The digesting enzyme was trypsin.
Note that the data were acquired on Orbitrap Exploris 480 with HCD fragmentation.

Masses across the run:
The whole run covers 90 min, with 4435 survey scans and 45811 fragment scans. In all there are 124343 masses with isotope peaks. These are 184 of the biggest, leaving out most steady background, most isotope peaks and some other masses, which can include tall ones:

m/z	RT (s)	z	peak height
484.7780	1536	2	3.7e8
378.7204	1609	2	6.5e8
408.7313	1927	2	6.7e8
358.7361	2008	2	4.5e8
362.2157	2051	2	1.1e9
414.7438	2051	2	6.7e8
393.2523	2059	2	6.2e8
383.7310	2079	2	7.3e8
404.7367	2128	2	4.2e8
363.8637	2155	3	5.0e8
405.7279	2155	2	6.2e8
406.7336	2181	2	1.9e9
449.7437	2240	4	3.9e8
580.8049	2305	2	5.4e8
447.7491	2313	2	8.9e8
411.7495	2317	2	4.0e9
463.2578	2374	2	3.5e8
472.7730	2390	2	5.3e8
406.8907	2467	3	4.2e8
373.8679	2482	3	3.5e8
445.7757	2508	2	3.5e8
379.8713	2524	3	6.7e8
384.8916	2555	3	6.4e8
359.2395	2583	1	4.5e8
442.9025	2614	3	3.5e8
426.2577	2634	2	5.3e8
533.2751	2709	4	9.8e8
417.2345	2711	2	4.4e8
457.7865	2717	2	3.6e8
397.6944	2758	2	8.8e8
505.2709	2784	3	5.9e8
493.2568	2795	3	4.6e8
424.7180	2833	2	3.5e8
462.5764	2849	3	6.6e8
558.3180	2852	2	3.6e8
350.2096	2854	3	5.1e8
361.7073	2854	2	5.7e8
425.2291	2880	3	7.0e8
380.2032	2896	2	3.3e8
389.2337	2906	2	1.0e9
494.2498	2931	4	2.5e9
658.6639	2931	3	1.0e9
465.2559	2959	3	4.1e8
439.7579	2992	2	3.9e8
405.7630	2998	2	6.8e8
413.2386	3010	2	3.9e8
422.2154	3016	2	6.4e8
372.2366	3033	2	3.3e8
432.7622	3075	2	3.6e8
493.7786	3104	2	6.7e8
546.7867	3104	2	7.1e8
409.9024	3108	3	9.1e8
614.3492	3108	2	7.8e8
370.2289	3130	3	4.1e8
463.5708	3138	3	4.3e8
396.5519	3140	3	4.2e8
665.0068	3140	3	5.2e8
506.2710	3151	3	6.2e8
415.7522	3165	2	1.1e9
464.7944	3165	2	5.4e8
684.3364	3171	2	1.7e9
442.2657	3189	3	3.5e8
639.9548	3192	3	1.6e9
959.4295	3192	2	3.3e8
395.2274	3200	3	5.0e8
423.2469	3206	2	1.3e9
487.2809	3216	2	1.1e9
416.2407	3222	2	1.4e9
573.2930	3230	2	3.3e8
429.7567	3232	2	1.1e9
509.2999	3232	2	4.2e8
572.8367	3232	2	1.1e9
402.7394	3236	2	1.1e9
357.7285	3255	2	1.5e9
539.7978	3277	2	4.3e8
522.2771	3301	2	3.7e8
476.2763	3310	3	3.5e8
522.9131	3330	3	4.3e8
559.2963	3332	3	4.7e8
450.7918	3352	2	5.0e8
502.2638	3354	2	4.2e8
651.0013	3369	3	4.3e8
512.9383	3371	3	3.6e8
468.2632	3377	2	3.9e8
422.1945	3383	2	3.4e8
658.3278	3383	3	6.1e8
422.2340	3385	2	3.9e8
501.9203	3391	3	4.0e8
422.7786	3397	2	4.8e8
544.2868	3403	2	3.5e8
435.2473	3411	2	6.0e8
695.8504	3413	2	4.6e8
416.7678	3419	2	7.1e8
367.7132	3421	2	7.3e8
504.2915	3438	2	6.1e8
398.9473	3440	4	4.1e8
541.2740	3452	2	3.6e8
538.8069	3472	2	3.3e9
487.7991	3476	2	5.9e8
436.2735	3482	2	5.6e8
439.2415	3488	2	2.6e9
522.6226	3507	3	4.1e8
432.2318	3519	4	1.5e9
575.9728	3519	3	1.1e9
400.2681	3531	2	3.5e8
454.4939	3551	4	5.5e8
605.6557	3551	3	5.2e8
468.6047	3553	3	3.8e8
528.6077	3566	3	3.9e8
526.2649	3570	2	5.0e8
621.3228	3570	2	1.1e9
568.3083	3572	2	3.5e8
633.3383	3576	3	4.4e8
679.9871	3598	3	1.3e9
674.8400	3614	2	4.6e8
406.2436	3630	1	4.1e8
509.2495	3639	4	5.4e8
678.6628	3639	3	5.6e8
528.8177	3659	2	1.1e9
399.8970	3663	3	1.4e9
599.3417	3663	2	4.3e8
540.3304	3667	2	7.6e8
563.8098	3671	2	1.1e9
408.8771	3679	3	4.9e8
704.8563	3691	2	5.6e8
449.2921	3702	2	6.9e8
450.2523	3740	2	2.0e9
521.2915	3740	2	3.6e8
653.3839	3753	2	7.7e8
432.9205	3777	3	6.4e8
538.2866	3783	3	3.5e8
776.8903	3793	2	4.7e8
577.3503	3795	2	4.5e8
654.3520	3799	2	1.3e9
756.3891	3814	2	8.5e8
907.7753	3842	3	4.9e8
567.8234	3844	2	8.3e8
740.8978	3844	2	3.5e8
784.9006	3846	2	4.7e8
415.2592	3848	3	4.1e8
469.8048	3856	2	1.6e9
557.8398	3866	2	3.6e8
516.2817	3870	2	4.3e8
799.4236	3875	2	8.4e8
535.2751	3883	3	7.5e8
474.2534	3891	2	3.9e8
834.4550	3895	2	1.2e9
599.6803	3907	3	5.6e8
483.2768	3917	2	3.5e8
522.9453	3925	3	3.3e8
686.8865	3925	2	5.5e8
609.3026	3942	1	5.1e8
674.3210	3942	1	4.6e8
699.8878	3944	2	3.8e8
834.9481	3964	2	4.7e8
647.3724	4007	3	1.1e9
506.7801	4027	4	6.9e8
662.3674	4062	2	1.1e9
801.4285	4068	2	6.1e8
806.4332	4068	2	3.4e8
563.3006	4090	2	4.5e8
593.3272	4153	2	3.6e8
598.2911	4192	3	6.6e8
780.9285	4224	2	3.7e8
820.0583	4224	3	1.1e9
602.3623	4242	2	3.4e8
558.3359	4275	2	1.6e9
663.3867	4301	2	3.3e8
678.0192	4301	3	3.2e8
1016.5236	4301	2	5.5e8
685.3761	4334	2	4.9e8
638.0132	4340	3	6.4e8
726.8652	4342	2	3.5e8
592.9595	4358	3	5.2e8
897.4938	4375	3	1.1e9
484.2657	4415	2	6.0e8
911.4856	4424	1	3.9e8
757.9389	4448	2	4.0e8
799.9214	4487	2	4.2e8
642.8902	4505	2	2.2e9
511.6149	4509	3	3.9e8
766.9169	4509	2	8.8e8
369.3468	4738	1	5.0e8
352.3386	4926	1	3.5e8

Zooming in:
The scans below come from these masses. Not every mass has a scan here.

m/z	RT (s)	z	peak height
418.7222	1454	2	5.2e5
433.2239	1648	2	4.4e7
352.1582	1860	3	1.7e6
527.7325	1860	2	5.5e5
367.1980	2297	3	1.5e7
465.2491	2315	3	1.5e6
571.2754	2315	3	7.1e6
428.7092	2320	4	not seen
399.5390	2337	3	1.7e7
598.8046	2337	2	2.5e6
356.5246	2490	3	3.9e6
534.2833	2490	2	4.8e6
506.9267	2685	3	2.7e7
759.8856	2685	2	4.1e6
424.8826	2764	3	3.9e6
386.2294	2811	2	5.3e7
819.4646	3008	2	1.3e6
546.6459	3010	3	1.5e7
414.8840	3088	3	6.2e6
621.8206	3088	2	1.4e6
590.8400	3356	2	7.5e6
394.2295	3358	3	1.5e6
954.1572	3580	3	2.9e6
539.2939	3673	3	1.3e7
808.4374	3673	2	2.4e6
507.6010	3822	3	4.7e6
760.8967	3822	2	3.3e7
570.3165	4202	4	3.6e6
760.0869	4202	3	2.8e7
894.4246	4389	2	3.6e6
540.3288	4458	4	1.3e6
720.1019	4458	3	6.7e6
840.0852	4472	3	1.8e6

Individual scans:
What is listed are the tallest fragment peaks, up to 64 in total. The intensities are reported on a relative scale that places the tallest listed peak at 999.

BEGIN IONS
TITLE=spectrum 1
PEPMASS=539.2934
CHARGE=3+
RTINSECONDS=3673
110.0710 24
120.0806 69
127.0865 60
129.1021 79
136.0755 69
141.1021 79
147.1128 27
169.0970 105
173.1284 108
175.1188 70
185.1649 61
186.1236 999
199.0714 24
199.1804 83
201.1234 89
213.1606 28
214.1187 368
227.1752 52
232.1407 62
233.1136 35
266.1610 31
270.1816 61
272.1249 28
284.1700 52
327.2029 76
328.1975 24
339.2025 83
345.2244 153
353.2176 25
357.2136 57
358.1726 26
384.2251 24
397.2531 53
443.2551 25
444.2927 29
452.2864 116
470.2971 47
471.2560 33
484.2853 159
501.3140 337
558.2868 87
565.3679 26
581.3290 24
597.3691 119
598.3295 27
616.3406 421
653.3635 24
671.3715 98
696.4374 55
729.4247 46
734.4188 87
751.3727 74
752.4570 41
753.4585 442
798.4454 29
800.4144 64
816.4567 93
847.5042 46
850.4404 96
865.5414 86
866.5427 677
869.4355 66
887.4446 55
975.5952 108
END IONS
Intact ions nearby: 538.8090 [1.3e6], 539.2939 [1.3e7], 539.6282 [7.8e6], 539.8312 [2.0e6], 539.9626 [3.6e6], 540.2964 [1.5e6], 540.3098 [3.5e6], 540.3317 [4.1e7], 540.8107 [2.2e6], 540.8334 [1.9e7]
Ranked matches:
- KNDISIESLDGVIGR - near certain, 99%
Fragment annotation:
  175.12 y1
  232.14 y2
  270.18 internal-GVI
  272.12 internal-DGV
  327.20 internal-GVIG
  328.20 y3-NH3
  345.22 y3
  358.17 b3
  444.29 y4
  471.26 b4
  484.29 y5-NH3
  501.31 y5
  558.29 b5
  598.33 y6-H2O
  616.34 y6
  653.36 b6-H2O
  671.37 b6
  729.42 y7
  798.45 y8-H2O
  800.41 b7
  816.46 y8
  869.44 b8-H2O
  887.44 b8

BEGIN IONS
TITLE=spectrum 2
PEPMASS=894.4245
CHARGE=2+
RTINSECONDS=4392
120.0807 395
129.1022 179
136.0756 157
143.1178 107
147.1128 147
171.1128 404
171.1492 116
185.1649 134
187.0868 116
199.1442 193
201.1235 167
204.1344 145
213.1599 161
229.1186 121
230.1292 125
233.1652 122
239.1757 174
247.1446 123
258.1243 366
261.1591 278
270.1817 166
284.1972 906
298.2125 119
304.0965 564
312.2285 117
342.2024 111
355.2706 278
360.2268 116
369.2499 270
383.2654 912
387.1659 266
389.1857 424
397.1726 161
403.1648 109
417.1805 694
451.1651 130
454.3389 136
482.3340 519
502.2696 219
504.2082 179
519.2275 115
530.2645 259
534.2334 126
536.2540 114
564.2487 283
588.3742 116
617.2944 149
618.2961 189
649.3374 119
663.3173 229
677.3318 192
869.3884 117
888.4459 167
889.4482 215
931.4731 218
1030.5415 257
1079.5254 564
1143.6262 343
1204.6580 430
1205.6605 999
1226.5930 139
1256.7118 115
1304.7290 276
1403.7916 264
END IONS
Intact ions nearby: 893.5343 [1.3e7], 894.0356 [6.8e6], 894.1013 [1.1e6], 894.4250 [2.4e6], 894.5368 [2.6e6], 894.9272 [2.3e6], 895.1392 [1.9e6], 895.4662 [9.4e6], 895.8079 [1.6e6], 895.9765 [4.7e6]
Ranked matches:
- EGIDFFPLSVDYEEK - likely, 70%
Fragment annotation:
  120.08 imm. F
  129.10 y1-H2O
  136.08 imm. Y
  147.11 y1
  397.17 b4-H2O
  869.39 y7
  1079.53 y9
  1226.59 y10
Probably mixed in: VALVVVPDYQLSLAIGK (2+), giving b2 171.11, y2 204.13, b3 284.20, b4 383.27, b5 482.33, y6 588.37, y11 1204.66

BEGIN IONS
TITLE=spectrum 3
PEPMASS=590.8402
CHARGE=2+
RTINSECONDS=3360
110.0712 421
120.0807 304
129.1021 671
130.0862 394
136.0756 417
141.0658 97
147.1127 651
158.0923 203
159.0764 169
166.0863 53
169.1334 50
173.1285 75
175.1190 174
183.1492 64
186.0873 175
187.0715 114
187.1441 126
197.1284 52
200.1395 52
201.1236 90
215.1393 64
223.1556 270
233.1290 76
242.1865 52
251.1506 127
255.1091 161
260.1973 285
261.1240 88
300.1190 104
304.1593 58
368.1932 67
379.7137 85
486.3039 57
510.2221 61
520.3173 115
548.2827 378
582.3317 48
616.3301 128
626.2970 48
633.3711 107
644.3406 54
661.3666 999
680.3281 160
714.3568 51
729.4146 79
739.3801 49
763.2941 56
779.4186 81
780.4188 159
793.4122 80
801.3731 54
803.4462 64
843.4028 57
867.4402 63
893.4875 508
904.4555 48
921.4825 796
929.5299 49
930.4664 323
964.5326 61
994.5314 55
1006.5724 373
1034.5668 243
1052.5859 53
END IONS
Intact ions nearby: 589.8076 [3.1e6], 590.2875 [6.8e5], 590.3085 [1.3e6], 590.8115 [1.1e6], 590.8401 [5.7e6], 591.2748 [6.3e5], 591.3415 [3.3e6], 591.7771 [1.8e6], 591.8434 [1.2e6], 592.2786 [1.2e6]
Ranked matches:
- RVYELPYLK - near certain, 99%
Fragment annotation:
  129.10 y1-H2O
  130.09 y1-NH3
  136.08 imm. Y
  147.11 y1
  233.13 internal-PY-CO
  242.19 y2-H2O
  260.20 y2
  261.12 internal-PY
  379.71 b6 2+
  520.32 y4
  548.28 b4
  582.33 precursor-NH3 2+
  633.37 a5
  644.34 b5-NH3
  661.37 b5
  893.49 a7
  904.46 b7-NH3
  921.48 b7
  1006.57 a8
  1034.57 b8

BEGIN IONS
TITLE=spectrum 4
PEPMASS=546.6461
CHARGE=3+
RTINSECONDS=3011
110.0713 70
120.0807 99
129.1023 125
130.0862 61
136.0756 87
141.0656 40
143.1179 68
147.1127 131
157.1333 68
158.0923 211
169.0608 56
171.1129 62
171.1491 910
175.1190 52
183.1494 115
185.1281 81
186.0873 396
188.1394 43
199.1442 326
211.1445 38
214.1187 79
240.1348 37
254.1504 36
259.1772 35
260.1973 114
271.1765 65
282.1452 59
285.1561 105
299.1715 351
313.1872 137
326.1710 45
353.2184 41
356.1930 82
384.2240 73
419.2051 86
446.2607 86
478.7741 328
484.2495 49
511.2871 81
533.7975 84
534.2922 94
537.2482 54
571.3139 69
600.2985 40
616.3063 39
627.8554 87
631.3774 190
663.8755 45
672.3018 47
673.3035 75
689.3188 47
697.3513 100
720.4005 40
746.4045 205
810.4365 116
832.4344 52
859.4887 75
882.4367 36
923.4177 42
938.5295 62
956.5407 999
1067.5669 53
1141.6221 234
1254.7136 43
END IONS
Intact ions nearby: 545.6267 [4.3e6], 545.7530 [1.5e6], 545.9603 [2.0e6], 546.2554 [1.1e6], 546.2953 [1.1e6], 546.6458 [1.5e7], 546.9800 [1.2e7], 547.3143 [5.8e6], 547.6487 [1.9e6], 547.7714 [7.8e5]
Ranked matches:
- VVNALGQPIDGKGEIK - near certain, 99%
Fragment annotation:
  129.10 y1-H2O
  130.09 y1-NH3
  143.12 internal-LG-CO
  147.11 y1
  157.13 internal-AL-CO
  158.09 internal-NA-CO
  171.11 internal-LG
  171.15 a2
  183.15 internal-PI-CO
  185.13 internal-AL
  186.09 internal-NA
  199.14 b2
  211.14 internal-PI
  214.12 internal-VN
  260.20 y2
  285.16 internal-VNA
  299.17 internal-NAL
  313.19 b3
  326.17 internal-PID
  356.19 internal-NALG
  384.22 b4
  446.26 y4
  478.77 y9 2+
  511.29 internal-PIDGK
  533.80 y10-H2O 2+
  534.29 y10-NH3 2+
  571.31 y11 2+
  627.86 y12 2+
  631.38 y6
  720.40 y14 2+
  746.40 y7
  859.49 y8
  938.53 y9-H2O
  956.54 y9
  1067.57 y10-NH3
  1141.62 y11
  1254.71 y12

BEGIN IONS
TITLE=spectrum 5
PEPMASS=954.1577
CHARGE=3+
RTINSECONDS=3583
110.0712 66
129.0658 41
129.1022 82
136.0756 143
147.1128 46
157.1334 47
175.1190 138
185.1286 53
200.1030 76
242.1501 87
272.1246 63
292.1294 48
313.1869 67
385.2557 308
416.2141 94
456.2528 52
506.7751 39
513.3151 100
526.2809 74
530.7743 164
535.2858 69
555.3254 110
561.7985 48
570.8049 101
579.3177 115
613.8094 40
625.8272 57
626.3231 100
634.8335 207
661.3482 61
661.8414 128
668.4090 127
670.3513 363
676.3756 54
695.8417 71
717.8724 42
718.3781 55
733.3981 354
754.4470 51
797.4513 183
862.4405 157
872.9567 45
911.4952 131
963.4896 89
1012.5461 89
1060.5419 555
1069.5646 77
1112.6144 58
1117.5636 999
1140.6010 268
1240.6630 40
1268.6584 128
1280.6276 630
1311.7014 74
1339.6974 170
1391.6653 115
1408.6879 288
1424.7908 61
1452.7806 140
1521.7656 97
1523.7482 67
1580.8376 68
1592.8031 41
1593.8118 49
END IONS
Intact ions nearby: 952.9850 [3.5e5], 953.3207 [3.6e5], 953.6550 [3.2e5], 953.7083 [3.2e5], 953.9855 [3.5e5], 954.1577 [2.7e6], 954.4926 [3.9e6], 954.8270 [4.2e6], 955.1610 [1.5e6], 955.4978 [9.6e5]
Ranked matches:
- IGRQ(deam)VLENTGAQALQYGPTEGYQPLR - very likely, 95%
Fragment annotation:
  129.07 internal-GA
  136.08 imm. Y
  157.13 internal-AL-CO
  175.12 y1
  185.13 internal-AL
  200.10 internal-AQ
  242.15 internal-LQ
  292.13 internal-QY
  313.19 internal-QAL
  385.26 y3
  456.25 b4
  506.78 b9 2+
  513.32 y4
  526.28 b10-H2O 2+
  530.77 y9 2+
  535.29 b10 2+
  555.33 b5
  561.80 b11-H2O 2+
  570.80 b11 2+
  625.83 b12-H2O 2+
  626.32 b12-NH3 2+
  634.83 b12 2+
  661.35 b13-H2O 2+
  661.84 b13-NH3 2+
  668.41 b6
  670.35 b13 2+
  676.38 y5
  695.84 y12-H2O 2+
  718.38 b14-NH3 2+
  733.40 y6
  797.45 b7
  862.44 y7
  911.50 b8
  963.49 y8
  1012.55 b9
  1060.54 y9
  1069.56 b10
  1117.56 y10
  1140.60 b11
  1240.66 a12
  1268.66 b12
  1280.63 y11
  1311.70 a13
  1339.70 b13
  1391.67 y12-NH3
  1408.69 y12
  1424.79 a14
  1452.78 b14
  1521.77 y13
  1580.84 b15
  1592.80 y14
  1593.81 y14 M+1

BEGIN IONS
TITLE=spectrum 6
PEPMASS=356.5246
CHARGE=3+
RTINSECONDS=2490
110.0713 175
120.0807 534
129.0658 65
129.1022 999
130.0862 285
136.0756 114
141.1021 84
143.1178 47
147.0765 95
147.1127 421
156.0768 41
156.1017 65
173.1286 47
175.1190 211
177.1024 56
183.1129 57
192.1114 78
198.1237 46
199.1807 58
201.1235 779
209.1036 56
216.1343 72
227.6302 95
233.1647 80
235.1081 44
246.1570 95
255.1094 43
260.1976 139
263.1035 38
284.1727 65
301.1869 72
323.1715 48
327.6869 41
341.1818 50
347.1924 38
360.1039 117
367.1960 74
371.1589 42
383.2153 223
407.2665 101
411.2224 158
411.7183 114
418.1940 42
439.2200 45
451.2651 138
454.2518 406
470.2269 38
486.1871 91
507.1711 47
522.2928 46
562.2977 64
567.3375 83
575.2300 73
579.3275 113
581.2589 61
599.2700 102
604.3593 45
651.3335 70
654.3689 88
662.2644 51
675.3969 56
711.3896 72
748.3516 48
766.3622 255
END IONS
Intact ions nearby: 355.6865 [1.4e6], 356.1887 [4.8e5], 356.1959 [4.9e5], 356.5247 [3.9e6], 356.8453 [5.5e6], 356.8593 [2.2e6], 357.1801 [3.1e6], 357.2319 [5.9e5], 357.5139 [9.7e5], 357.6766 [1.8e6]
Ranked matches:
- DIQGSIAHAR - near certain, 99%
Fragment annotation:
  110.07 imm. H
  175.12 y1
  192.11 y3 2+
  201.12 a2
  227.63 y4 2+
  246.16 y2
  284.17 y5 2+
  327.69 y6 2+
  347.19 y7-H2O 2+
  383.22 y3
  411.22 y8-H2O 2+
  411.72 y8-NH3 2+
  454.25 y4
  567.34 y5
  654.37 y6
  711.39 y7

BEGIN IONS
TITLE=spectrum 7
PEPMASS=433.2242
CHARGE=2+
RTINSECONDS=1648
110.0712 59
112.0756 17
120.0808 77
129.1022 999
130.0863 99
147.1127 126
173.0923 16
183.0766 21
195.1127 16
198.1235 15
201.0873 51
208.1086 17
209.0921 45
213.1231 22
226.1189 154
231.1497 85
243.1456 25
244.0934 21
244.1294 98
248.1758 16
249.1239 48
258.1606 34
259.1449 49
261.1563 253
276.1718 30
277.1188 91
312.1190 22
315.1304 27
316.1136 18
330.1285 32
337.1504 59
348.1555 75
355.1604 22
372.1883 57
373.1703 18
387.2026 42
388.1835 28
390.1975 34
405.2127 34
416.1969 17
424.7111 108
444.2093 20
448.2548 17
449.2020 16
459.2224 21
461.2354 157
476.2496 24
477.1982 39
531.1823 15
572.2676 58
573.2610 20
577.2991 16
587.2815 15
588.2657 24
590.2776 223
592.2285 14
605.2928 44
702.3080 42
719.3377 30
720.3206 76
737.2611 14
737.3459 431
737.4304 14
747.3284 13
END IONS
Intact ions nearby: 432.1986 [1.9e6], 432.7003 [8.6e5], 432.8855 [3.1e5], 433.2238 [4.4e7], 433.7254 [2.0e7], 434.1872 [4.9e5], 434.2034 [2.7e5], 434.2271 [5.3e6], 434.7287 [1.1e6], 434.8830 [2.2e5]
Ranked matches:
- KFEAENK - near certain, 99%
Fragment annotation:
  120.08 imm. F
  129.10 y1-H2O
  130.09 y1-NH3
  147.11 y1
  173.09 internal-EA-CO
  183.08 internal-EA-H2O
  201.09 internal-EA
  243.15 y2-H2O
  244.09 internal-EN
  244.13 y2-NH3
  248.18 a2
  249.12 internal-FE-CO
  258.16 b2-H2O
  259.14 b2-NH3
  261.16 y2
  276.17 b2
  277.12 internal-FE
  312.12 internal-EAE-H2O
  315.13 internal-AEN
  330.13 internal-EAE
  348.16 internal-FEA
  372.19 y3-H2O
  373.17 y3-NH3
  387.20 b3-H2O
  388.18 b3-NH3
  390.20 y3
  405.21 b3
  424.71 precursor-NH3 2+
  444.21 y4-NH3
  448.25 a4
  459.22 b4-NH3
  461.24 y4
  476.25 b4
  477.20 internal-FEAE
  572.27 y5-H2O
  577.30 a5
  587.28 b5-H2O
  588.27 b5-NH3
  590.28 y5
  605.29 b5
  702.31 b6-NH3
  719.34 b6
  720.32 y6-NH3
  737.35 y6

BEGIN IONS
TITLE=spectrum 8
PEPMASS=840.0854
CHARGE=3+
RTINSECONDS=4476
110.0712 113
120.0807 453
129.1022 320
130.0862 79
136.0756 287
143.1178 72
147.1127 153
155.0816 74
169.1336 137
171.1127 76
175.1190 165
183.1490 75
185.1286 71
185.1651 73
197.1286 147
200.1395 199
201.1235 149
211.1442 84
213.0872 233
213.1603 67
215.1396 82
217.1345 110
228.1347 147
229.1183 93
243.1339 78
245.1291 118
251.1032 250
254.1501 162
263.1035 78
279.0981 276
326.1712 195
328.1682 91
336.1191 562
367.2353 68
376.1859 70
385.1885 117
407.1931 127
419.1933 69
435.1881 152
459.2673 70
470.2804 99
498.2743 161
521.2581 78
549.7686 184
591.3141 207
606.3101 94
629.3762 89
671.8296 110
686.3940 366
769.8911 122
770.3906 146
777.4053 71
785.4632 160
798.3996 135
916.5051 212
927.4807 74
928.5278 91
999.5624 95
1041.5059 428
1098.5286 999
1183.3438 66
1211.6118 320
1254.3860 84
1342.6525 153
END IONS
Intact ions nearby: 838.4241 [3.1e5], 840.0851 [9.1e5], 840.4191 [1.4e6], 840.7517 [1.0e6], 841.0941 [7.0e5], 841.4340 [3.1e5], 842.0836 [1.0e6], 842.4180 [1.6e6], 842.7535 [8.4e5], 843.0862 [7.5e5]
Ranked matches:
- DYGVFDILGPVMIGPSSSHTAGAAR - very likely, 90%
Fragment annotation:
  110.07 imm. H
  120.08 imm. F
  136.08 imm. Y
  143.12 internal-LG-CO
  155.08 internal-GP
  169.13 internal-PV-CO
  171.11 internal-LG
  175.12 y1
  197.13 internal-PV
  201.12 internal-DI-CO
  229.12 internal-DI
  251.10 a2
  254.15 internal-GPV
  263.10 internal-FD
  279.10 b2
  328.17 internal-PVM
  336.12 b3
  367.24 internal-LGPV
  376.19 internal-FDI
  385.19 internal-GPVM
  407.19 a4
  419.19 internal-GVFD
  435.19 b4
  498.27 internal-PVMIG
  521.26 y11 2+
  549.77 y12 2+
  606.31 y13 2+
  671.83 y14 2+
  769.89 y16 2+
  770.39 y8
  798.40 y17 2+
  1041.51 y11
  1098.53 y12
  1211.61 y13
  1342.65 y14

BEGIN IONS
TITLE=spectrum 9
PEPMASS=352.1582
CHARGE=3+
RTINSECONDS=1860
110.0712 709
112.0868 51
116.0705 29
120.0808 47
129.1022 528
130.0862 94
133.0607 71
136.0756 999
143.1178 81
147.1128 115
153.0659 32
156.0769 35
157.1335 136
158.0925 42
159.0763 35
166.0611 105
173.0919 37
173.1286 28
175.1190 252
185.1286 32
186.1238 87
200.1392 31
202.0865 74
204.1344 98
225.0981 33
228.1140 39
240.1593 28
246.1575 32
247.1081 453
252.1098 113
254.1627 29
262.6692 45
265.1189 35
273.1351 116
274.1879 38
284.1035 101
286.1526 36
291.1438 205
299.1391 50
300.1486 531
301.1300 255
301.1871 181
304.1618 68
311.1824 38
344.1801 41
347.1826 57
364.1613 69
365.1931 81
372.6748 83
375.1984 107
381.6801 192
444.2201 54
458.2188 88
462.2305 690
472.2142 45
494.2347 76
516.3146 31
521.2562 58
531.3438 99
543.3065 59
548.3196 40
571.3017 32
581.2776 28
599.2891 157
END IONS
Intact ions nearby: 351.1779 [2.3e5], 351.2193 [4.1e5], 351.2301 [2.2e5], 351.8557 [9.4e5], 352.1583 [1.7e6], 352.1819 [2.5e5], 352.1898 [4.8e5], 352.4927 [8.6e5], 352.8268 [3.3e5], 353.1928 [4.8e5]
Ranked matches:
- EYYHSAER - near certain, 99%
Fragment annotation:
  110.07 imm. H
  112.09 imm. R-NH3
  136.08 imm. Y
  158.09 y1-NH3
  159.08 internal-SA
  175.12 y1
  225.10 internal-HS
  265.12 a2
  273.14 internal-YH-CO
  286.15 y2-H2O
  291.14 y5-H2O 2+
  300.15 y5 2+
  301.13 internal-YH
  304.16 y2
  372.67 y6-H2O 2+
  375.20 y3
  381.68 y6 2+
  444.22 y4-H2O
  462.23 y4
  581.28 y5-H2O
  599.29 y5

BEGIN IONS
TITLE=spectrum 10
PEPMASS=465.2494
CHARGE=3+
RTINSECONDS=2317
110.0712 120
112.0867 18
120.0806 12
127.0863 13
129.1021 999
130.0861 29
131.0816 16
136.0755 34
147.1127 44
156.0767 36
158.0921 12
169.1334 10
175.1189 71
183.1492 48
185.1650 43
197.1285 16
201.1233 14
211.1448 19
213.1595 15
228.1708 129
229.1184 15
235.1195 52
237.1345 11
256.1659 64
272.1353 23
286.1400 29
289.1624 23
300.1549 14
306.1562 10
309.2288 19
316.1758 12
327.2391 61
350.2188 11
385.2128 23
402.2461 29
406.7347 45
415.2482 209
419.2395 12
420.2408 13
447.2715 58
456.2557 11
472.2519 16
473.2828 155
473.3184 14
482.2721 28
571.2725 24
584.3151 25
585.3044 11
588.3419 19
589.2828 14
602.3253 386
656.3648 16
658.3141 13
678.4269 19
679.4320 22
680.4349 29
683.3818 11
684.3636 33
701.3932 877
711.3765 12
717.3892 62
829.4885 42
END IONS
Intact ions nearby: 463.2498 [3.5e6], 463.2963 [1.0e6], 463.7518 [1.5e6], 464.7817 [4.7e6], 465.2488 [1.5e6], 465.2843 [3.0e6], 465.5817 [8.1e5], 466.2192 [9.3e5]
Ranked matches:
- RHYNLIDPHTK - very likely, 90%
Fragment annotation:
  110.07 imm. H
  112.09 imm. R-NH3
  129.10 y1-H2O
  130.09 y1-NH3
  136.08 imm. Y
  147.11 y1
  229.12 b3 2+
  286.14 b4 2+
  482.27 y4
  571.27 b4

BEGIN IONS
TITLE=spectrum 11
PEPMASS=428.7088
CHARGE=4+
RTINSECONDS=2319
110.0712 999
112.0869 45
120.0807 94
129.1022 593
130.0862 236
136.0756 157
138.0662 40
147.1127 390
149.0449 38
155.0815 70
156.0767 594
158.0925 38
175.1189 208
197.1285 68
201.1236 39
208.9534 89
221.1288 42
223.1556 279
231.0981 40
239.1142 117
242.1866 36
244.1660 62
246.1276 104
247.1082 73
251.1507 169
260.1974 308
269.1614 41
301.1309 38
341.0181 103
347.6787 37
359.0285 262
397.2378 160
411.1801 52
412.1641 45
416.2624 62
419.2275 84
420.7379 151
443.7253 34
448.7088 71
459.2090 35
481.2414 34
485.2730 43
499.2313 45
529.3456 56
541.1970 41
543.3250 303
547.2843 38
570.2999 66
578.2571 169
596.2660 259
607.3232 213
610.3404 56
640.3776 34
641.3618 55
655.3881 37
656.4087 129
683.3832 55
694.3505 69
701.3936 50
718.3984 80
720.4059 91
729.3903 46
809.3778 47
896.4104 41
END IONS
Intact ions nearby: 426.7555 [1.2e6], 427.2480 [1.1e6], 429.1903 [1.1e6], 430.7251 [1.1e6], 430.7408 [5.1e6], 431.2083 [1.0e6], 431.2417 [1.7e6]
Ranked matches:
- KQIDETTSDFDREK - very likely, 90%
Fragment annotation:
  112.09 imm. R-NH3
  120.08 b2-H2O 2+
  129.10 y1-H2O
  130.09 y1-NH3
  147.11 y1
  347.68 y5 2+
  448.71 y7 2+
  485.27 b4
  499.23 y8 2+
  547.28 y4
  694.35 y5
  809.38 y6
  896.41 y7

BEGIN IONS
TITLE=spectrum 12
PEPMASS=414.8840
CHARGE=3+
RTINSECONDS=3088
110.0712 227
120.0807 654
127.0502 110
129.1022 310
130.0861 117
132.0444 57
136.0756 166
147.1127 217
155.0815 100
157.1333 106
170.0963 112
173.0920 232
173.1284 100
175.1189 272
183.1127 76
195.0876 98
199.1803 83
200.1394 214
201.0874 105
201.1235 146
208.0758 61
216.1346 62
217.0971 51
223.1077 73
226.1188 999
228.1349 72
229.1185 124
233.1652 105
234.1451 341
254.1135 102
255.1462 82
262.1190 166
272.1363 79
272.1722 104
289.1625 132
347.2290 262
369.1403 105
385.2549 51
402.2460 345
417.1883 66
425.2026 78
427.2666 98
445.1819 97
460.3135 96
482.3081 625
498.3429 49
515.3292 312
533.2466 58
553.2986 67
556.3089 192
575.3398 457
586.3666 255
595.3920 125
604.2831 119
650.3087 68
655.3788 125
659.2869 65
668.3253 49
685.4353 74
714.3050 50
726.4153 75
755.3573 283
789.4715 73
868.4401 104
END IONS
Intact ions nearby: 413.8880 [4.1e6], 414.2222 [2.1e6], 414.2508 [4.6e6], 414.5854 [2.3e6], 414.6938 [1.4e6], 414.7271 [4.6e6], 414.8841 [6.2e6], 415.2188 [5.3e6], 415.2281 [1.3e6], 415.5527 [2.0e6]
Ranked matches:
- LFNISDKYDK - near certain, 99%
Fragment annotation:
  120.08 imm. F
  129.10 y1-H2O
  130.09 y1-NH3
  136.08 imm. Y
  147.11 y1
  233.17 a2
  425.20 y3
  553.30 y4
  650.31 y5-H2O
  668.33 y5
  755.36 y6
  868.44 y7
Probably mixed in: KAQVEVALLNR (3+), giving y1 175.12, b2 200.14, y2 289.16, y3 402.25, b4 427.27, y4 515.33, b5 556.31, y5 586.37, b6 655.38, y6 685.44, b7 726.42

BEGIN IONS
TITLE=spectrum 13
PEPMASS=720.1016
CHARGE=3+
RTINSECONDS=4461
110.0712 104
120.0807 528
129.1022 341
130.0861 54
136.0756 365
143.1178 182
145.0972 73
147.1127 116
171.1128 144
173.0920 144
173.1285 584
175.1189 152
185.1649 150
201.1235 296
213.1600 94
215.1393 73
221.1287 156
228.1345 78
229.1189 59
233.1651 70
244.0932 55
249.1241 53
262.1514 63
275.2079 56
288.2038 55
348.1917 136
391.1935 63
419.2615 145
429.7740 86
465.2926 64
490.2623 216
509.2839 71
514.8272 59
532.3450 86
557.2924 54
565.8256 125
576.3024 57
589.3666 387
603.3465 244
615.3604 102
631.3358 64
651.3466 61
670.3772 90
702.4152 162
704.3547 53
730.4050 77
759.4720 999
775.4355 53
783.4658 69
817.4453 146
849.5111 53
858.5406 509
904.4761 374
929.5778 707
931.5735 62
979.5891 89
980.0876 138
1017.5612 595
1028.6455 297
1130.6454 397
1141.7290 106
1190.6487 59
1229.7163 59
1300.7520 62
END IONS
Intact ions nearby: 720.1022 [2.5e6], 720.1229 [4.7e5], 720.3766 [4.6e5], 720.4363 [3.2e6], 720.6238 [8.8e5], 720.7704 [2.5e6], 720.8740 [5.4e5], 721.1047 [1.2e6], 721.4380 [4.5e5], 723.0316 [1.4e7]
Ranked matches:
- SIFLDKAEILVAVGLGLGSKK - near certain, 99%
Fragment annotation:
  120.08 imm. F
  129.10 y1-H2O
  130.09 y1-NH3
  143.12 internal-VA-CO
  147.11 y1
  171.11 internal-VA
  173.13 a2
  185.16 internal-LV-CO
  201.12 b2
  213.16 internal-LV
  228.13 internal-AVG
  229.12 internal-LD
  275.21 y2
  348.19 b3
  419.26 y4
  429.77 y9 2+
  465.29 y10 2+
  509.28 b9 2+
  514.83 y11 2+
  532.35 y5
  565.83 b10 2+
  576.30 b5
  589.37 y6
  615.36 b11 2+
  759.47 y8
  775.44 b7
  849.51 y17 2+
  858.54 y9
  904.48 b8
  929.58 y10
  979.59 y19 2+
  980.09 y19 2+ M+1
  1017.56 b9
  1028.65 y11
  1130.65 b10
  1141.73 y12
  1229.72 b11
  1300.75 b12

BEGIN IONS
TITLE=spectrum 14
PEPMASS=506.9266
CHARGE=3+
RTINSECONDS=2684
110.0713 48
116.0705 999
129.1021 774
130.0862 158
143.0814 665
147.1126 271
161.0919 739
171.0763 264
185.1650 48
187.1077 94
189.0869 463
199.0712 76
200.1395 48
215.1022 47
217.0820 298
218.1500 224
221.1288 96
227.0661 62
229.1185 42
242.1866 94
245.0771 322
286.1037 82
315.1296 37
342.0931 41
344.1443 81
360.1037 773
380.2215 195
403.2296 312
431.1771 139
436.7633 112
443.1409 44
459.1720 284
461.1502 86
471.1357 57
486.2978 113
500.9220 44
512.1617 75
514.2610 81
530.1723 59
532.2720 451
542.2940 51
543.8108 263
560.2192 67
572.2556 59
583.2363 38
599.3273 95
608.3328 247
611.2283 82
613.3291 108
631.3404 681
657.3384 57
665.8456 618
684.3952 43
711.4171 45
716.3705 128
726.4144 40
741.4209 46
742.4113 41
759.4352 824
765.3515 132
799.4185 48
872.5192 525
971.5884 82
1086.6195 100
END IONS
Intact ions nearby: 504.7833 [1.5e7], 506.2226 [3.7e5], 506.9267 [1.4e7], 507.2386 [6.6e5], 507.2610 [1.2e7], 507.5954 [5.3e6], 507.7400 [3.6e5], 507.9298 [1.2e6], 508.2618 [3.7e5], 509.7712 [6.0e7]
Ranked matches:
- STDEDVIKVEGQAK - near certain, 99%
Fragment annotation:
  129.10 y1-H2O
  130.09 y1-NH3
  147.11 y1
  161.09 a2
  171.08 b2-H2O
  187.11 internal-DV-CO
  189.09 b2
  199.07 internal-TD-H2O
  200.14 y2-H2O
  215.10 internal-DV
  217.08 internal-TD
  218.15 y2
  227.07 internal-DE-H2O
  229.12 internal-VE
  242.19 internal-IK
  245.08 internal-DE
  286.10 b3-H2O
  315.13 internal-EGQ
  342.09 internal-DED-H2O
  344.14 internal-EDV
  360.10 internal-DED
  380.22 y7 2+
  403.23 y4
  436.76 y8 2+
  459.17 internal-DEDV
  461.15 internal-TDED
  486.30 y9 2+
  500.92 precursor-H2O 3+
  514.26 y5-H2O
  530.17 b5-H2O
  532.27 y5
  543.81 y10 2+
  599.33 y11-H2O 2+
  608.33 y11 2+
  613.33 y6-H2O
  631.34 y6
  657.34 y12-NH3 2+
  665.85 y12 2+
  716.37 y13 2+
  741.42 y7-H2O
  742.41 y7-NH3
  759.44 y7
  872.52 y8
  971.59 y9
  1086.62 y10

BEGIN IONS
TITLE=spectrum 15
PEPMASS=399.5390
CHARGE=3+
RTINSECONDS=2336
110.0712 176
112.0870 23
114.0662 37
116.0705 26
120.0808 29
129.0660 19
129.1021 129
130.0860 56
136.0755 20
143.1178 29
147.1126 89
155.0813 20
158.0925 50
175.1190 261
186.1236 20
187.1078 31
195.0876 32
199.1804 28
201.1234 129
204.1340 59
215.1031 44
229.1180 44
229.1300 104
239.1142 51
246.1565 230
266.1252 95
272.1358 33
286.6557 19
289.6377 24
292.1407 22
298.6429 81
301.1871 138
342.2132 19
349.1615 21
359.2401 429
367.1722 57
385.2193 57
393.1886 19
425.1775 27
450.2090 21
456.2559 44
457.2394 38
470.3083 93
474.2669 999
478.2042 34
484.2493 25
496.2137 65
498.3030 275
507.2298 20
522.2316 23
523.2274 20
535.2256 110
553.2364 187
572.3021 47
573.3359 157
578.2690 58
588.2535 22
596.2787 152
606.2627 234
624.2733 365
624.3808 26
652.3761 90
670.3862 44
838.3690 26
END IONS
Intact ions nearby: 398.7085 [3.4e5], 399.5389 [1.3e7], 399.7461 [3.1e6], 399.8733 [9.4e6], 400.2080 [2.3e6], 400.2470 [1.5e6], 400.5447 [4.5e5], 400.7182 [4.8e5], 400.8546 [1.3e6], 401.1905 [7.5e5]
Ranked matches:
- AGHTEGAVDLAR - near certain, 99%
Fragment annotation:
  110.07 imm. H
  112.09 imm. R-NH3
  129.07 b2
  158.09 y1-NH3
  175.12 y1
  187.11 internal-VD-CO
  195.09 internal-GH
  201.12 internal-DL-CO
  215.10 internal-VD
  229.12 internal-DL
  229.13 y2-NH3
  239.11 internal-HT
  246.16 y2
  266.13 b3
  342.21 y3-NH3
  349.16 b4-H2O
  359.24 y3
  367.17 b4
  425.18 internal-GHTE
  456.26 y4-H2O
  457.24 y4-NH3
  474.27 y4
  478.20 b5-H2O
  496.21 b5
  535.23 b6-H2O
  553.24 b6
  573.34 y5
  596.28 a7
  606.26 b7-H2O
  624.27 b7
  838.37 b9
Probably mixed in: RDILPGK (2+), giving y1 147.11, y2 204.13, b2 272.14, y3 301.19, b3 385.22, b4 498.30, b6 652.38

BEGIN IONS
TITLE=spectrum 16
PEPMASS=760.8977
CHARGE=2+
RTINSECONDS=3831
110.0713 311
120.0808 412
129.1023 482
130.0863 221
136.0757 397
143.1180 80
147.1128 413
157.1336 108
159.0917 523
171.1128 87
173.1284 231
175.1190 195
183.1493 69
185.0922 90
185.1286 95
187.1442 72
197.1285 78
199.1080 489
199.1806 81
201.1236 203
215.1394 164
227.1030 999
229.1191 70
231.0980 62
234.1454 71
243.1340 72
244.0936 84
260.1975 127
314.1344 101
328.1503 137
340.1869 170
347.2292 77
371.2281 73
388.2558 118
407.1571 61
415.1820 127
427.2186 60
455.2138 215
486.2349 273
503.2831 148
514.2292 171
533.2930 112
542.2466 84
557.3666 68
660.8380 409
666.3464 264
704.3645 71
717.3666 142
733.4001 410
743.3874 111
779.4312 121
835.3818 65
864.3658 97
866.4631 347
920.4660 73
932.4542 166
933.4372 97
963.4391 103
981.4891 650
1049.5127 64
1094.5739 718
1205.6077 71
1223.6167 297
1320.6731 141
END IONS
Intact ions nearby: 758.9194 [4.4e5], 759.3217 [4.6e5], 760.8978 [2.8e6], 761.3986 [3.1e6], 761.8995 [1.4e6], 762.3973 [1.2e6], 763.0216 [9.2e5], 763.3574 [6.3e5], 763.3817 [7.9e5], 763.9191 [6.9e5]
Ranked matches:
- LSPEIDSLYDQIK - near certain, 99%
Fragment annotation:
  129.10 y1-H2O
  130.09 y1-NH3
  136.08 imm. Y
  147.11 y1
  173.13 a2
  185.09 internal-SP
  199.11 internal-PE-CO
  201.12 b2
  215.14 internal-EI-CO
  227.10 internal-PE
  229.12 internal-ID
  243.13 internal-EI
  244.09 internal-DQ
  260.20 y2
  314.13 internal-SPE
  340.19 internal-PEI
  371.23 y3-NH3
  388.26 y3
  407.16 internal-YDQ
  427.22 b4
  455.21 internal-PEID
  503.28 y4
  542.25 internal-PEIDS
  660.84 y11 2+
  666.35 y5
  779.43 y6
  866.46 y7
  981.49 y8
  1094.57 y9
  1205.61 y10-H2O
  1223.62 y10
  1320.67 y11

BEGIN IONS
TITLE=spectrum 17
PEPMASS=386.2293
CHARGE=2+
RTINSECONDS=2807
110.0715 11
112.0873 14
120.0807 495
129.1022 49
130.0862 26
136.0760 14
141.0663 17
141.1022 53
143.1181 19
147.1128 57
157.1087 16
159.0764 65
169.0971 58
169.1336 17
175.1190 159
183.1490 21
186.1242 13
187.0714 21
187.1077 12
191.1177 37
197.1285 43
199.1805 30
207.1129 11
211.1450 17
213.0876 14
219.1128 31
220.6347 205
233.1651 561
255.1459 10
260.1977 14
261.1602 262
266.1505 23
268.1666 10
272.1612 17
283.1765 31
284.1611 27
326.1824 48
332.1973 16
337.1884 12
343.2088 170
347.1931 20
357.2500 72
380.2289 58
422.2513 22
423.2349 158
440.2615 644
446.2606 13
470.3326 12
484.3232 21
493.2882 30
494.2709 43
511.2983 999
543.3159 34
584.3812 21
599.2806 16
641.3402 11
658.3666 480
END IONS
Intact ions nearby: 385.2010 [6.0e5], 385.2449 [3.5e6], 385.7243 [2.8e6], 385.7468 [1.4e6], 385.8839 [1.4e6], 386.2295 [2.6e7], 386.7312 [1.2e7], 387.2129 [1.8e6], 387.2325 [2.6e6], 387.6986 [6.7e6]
Ranked matches:
- IFAPPAR - near certain, 98%
Fragment annotation:
  112.09 imm. R-NH3
  120.08 imm. F
  141.10 internal-AP-CO
  157.11 y1-H2O
  169.10 internal-AP
  175.12 y1
  191.12 internal-FA-CO
  219.11 internal-FA
  220.63 y4 2+
  233.17 a2
  261.16 b2
  266.15 internal-APP
  326.18 y3-NH3
  332.20 b3
  337.19 internal-APPA
  343.21 y3
  422.25 y4-H2O
  423.23 y4-NH3
  440.26 y4
  494.27 y5-NH3
  511.30 y5
  641.34 y6-NH3
  658.37 y6

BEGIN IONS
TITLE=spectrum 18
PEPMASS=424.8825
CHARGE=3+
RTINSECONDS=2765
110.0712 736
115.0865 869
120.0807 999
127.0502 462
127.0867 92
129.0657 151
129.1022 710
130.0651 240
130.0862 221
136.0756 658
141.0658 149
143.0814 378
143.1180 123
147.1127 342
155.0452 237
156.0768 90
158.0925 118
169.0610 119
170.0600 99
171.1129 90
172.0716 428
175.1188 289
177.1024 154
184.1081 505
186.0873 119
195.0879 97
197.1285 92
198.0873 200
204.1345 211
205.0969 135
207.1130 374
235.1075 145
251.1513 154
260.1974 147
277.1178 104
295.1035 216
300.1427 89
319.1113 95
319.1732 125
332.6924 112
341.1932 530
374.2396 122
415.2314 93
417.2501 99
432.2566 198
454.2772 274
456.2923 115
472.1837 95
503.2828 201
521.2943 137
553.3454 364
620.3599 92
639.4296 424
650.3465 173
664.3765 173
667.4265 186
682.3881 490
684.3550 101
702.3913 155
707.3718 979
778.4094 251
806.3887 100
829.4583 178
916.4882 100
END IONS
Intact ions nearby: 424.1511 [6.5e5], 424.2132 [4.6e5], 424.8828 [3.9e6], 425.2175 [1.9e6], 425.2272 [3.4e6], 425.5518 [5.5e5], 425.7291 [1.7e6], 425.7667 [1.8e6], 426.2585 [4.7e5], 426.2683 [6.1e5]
Ranked matches:
- GNANSFEVLHGK - near certain, 99%
Fragment annotation:
  110.07 imm. H
  120.08 imm. F
  129.10 y1-H2O
  130.09 y1-NH3
  147.11 y1
  155.05 b2-NH3
  172.07 b2
  204.13 y2
  332.69 y6-H2O 2+
  341.19 y3
  415.23 y7 2+
  454.28 y4
  553.35 y5
  664.38 y6-H2O
  682.39 y6
  829.46 y7
  916.49 y8
Probably mixed in: AAGFENLK (2+), giving b2 143.08, y2 260.20, y3 374.24, y4 503.28, y5 650.35, y6 707.37, y7 778.41

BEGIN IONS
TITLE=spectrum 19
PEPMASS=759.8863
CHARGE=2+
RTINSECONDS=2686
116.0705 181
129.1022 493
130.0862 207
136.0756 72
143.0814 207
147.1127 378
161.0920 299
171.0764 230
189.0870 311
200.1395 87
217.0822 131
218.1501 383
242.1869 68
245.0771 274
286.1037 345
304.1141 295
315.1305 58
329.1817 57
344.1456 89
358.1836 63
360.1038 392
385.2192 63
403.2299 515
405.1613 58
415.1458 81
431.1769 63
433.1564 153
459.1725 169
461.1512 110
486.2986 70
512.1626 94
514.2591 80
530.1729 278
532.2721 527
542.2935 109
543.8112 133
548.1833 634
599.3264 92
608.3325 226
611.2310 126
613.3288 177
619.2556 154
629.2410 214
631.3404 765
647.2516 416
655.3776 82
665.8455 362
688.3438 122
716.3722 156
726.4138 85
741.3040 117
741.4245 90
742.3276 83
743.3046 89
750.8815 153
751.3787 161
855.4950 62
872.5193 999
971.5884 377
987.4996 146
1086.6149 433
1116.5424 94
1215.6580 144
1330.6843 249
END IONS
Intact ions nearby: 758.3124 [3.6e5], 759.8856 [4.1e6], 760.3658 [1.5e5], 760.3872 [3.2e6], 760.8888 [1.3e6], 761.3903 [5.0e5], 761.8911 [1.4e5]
Same neutral mass as scan 14, at another charge and at about the same time. The peaks in common include scan 14's y8, y9, y9 2+, y10, y10 2+, y11 2+, y12 2+ and y13 2+.
Ranked matches:
- STDEDVIKVEGQAK - near certain, 99%
Fragment annotation:
  129.10 y1-H2O
  130.09 y1-NH3
  147.11 y1
  161.09 a2
  171.08 b2-H2O
  189.09 b2
  200.14 y2-H2O
  217.08 internal-TD
  218.15 y2
  242.19 internal-IK
  245.08 internal-DE
  286.10 b3-H2O
  304.11 b3
  315.13 internal-EGQ
  329.18 y3-NH3
  344.15 internal-EDV
  360.10 internal-DED
  385.22 y4-H2O
  403.23 y4
  405.16 a4
  415.15 b4-H2O
  433.16 b4
  459.17 internal-DEDV
  461.15 internal-TDED
  486.30 y9 2+
  514.26 y5-H2O
  530.17 b5-H2O
  532.27 y5
  543.81 y10 2+
  548.18 b5
  599.33 y11-H2O 2+
  608.33 y11 2+
  613.33 y6-H2O
  619.26 a6
  629.24 b6-H2O
  631.34 y6
  647.25 b6
  665.85 y12 2+
  716.37 y13 2+
  741.42 y7-H2O
  742.33 b7-H2O
  750.88 precursor-H2O 2+
  751.38 precursor-NH3 2+
  855.50 y8-NH3
  872.52 y8
  971.59 y9
  987.50 b9
  1086.61 y10
  1116.54 b10
  1215.66 y11
  1330.68 y12

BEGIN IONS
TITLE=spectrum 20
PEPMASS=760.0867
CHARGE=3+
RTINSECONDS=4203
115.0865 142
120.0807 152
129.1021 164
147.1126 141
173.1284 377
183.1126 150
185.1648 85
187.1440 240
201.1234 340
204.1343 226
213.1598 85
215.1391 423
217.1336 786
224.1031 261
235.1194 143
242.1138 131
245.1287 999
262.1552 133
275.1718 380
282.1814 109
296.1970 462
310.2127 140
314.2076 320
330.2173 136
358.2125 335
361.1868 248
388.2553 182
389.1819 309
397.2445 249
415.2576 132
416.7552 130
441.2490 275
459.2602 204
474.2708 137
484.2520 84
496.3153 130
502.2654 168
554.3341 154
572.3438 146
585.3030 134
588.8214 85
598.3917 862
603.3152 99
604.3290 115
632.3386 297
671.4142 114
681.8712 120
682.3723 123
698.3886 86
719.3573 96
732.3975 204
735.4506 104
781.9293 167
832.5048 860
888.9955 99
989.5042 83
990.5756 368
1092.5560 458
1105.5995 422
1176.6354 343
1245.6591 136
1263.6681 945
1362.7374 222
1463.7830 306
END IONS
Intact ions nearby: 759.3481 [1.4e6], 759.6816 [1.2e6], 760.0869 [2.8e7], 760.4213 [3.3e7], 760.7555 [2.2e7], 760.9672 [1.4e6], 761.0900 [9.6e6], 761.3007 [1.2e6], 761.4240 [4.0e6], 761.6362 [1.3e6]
Ranked matches:
- GSPFITLVTVSADGTPHPIIAGK - near certain, 99%
Fragment annotation:
  120.08 imm. F
  129.10 y1-H2O
  147.11 y1
  173.13 internal-VT-CO
  183.11 internal-VT-H2O
  185.16 internal-LV-CO
  187.14 internal-IT-CO
  201.12 internal-VT
  204.13 y2
  213.16 internal-LV
  215.14 internal-IT
  217.13 internal-PF-CO
  224.10 b3-H2O
  235.12 internal-PH
  242.11 b3
  245.13 internal-PF
  275.17 y3
  296.20 internal-TLV-H2O
  314.21 internal-TLV
  358.21 internal-PFI
  361.19 a4
  388.26 y4
  389.18 b4
  415.26 internal-TLVT
  416.76 y8 2+
  459.26 internal-PFIT
  474.27 a5
  484.25 b5-H2O
  502.27 b5
  572.34 internal-PFITL
  585.30 b6-H2O
  588.82 y12 2+
  598.39 y6
  603.32 b6
  632.34 y13 2+
  671.41 internal-PFITLV
  681.87 y14 2+
  682.37 y14 2+ M+1
  698.39 b7-H2O
  732.40 y15 2+
  735.45 y7
  781.93 y16 2+
  832.50 y8
  889.00 y18 2+
  990.58 y10
  1105.60 y11
  1176.64 y12
  1245.66 y13-H2O
  1263.67 y13
  1362.74 y14
  1463.78 y15

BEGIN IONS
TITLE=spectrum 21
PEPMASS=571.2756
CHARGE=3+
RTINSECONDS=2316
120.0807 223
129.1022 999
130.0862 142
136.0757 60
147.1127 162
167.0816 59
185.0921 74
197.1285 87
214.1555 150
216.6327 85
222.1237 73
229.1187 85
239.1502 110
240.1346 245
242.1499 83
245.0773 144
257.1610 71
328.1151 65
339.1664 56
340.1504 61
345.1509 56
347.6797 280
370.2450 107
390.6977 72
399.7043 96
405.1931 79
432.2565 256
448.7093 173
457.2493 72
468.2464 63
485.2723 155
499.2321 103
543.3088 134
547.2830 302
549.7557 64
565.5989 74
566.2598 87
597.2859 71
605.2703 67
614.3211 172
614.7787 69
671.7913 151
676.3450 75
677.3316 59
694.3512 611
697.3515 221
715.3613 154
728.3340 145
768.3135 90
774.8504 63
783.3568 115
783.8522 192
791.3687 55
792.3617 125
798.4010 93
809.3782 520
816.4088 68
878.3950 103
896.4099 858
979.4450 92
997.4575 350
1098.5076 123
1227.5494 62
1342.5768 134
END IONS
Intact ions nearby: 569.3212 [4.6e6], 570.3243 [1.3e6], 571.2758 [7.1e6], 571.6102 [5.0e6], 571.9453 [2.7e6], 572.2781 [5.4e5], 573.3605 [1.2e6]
The same neutral mass as scan 11, in a different charge state and at about the same time. The peaks in common include that scan's y1, y4, y5, y5 2+, y6, y7, y7 2+ and y8 2+.
Ranked matches:
- KQIDETTSDFDREK - near certain, 99%
Fragment annotation:
  120.08 b2-H2O 2+
  129.10 y1-H2O
  130.09 y1-NH3
  147.11 y1
  214.16 internal-QI-CO
  216.63 y3 2+
  229.12 internal-ID
  239.15 b2-H2O
  240.13 b2-NH3
  242.15 internal-QI
  245.08 internal-DE
  257.16 b2
  339.17 y5-NH3 2+
  347.68 y5 2+
  370.25 b3
  399.70 b7-H2O 2+
  405.19 y6 2+
  432.26 y3
  448.71 y7 2+
  468.25 b4-NH3
  485.27 b4
  499.23 y8 2+
  547.28 y4
  549.76 y9 2+
  565.60 precursor-NH3 3+
  597.29 b5-NH3
  605.27 y10-H2O 2+
  671.79 y11 2+
  676.35 y5-H2O
  677.33 y5-NH3
  694.35 y5
  697.35 b6-H2O
  715.36 b6
  728.33 y12 2+
  774.85 b13-NH3 2+
  783.36 b13 2+
  783.85 y13-NH3 2+
  791.37 y6-H2O
  792.36 y13 2+
  798.40 b7-H2O
  809.38 y6
  816.41 b7
  878.40 y7-H2O
  896.41 y7
  979.45 y8-H2O
  997.46 y8
  1098.51 y9
  1227.55 y10
  1342.58 y11

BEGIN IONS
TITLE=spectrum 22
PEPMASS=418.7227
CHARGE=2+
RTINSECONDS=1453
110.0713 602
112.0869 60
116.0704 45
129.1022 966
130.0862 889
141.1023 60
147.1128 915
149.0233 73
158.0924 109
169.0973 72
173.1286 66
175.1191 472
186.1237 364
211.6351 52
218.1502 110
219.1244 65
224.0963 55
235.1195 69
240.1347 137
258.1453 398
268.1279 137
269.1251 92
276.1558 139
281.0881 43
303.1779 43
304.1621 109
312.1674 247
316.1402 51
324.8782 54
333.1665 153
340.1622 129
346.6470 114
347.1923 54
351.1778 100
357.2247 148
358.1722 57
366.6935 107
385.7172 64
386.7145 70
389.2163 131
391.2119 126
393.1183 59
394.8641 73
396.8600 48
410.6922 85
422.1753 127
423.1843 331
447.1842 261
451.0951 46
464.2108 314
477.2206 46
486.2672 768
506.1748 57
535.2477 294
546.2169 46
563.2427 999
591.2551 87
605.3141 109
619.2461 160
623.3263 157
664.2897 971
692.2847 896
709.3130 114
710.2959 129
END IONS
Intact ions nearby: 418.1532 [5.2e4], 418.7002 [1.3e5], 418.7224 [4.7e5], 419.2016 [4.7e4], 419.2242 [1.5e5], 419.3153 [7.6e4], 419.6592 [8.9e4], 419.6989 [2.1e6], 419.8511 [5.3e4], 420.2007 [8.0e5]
Ranked matches:
- NVHPGNAK - near certain, 98%
Fragment annotation:
  110.07 imm. H
  129.10 y1-H2O
  130.09 y1-NH3
  147.11 y1
  186.12 a2
  218.15 y2
  269.13 internal-PGN
  312.17 y6 2+
  333.17 b3-H2O
  340.16 internal-PGNA
  351.18 b3
  389.22 y4
  391.21 internal-VHPG
  486.27 y5
  623.33 y6

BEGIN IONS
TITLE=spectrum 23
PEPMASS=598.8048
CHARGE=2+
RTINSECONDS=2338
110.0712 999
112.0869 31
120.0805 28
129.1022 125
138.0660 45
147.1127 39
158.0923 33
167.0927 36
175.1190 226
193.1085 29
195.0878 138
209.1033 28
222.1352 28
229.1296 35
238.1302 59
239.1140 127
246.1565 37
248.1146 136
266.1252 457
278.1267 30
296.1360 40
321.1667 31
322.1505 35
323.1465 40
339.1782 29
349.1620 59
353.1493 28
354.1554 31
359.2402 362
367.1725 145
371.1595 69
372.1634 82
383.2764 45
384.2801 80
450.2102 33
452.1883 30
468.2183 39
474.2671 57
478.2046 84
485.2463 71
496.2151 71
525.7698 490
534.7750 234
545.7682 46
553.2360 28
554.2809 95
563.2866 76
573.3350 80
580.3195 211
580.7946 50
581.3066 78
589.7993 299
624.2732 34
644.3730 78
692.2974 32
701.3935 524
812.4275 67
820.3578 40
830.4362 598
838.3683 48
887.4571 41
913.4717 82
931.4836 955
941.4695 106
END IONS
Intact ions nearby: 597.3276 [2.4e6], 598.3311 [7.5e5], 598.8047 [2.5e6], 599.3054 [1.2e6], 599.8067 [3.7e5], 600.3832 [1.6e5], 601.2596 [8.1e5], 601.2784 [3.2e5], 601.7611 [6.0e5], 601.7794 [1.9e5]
The same neutral mass as scan 15, at another charge and at about the same time. Recurring here: scan 15's b6, b7, b9, y1, y2, y3, y4 and y5.
Ranked matches:
- AGHTEGAVDLAR - near certain, 99%
Fragment annotation:
  110.07 imm. H
  112.09 imm. R-NH3
  158.09 y1-NH3
  167.09 internal-GH-CO
  175.12 y1
  195.09 internal-GH
  229.13 y2-NH3
  238.13 a3
  239.11 internal-HT
  246.16 y2
  248.11 b3-H2O
  266.13 b3
  278.13 internal-GHT-H2O
  296.14 internal-GHT
  339.18 a4
  349.16 b4-H2O
  359.24 y3
  367.17 b4
  468.22 a5
  474.27 y4
  478.20 b5-H2O
  496.22 b5
  525.77 y10-H2O 2+
  534.78 y10 2+
  553.24 b6
  554.28 y11-H2O 2+
  563.29 y11 2+
  573.34 y5
  589.80 precursor-H2O 2+
  624.27 b7
  644.37 y6
  701.39 y7
  812.43 y8-H2O
  820.36 b9-H2O
  830.44 y8
  838.37 b9
  913.47 y9-H2O
  931.48 y9

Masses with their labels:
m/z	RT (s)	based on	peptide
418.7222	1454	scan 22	NVHPGNAK
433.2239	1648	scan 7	KFEAENK
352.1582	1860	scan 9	EYYHSAER
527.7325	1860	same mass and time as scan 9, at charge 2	EYYHSAER
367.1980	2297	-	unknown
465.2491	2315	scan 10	RHYNLIDPHTK
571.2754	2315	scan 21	KQIDETTSDFDREK
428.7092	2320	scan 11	KQIDETTSDFDREK
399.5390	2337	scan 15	AGHTEGAVDLAR
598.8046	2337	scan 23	AGHTEGAVDLAR
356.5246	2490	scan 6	DIQGSIAHAR
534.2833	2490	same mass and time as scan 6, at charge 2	DIQGSIAHAR
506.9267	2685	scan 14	STDEDVIKVEGQAK
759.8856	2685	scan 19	STDEDVIKVEGQAK
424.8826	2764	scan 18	GNANSFEVLHGK
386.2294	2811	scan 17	IFAPPAR
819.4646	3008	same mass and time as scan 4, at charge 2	VVNALGQPIDGKGEIK
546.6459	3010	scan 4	VVNALGQPIDGKGEIK
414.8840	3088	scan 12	LFNISDKYDK
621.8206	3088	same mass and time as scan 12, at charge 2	LFNISDKYDK
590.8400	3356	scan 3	RVYELPYLK
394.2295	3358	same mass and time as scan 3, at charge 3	RVYELPYLK
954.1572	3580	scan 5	IGRQ(deam)VLENTGAQALQYGPTEGYQPLR
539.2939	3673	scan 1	KNDISIESLDGVIGR
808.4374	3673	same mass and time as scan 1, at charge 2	KNDISIESLDGVIGR
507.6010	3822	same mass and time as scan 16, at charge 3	LSPEIDSLYDQIK
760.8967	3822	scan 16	LSPEIDSLYDQIK
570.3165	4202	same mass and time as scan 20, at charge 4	GSPFITLVTVSADGTPHPIIAGK
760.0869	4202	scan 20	GSPFITLVTVSADGTPHPIIAGK
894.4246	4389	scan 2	EGIDFFPLSVDYEEK (uncertain)
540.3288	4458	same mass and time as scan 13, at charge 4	SIFLDKAEILVAVGLGLGSKK
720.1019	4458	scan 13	SIFLDKAEILVAVGLGLGSKK
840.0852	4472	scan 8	DYGVFDILGPVMIGPSSSHTAGAAR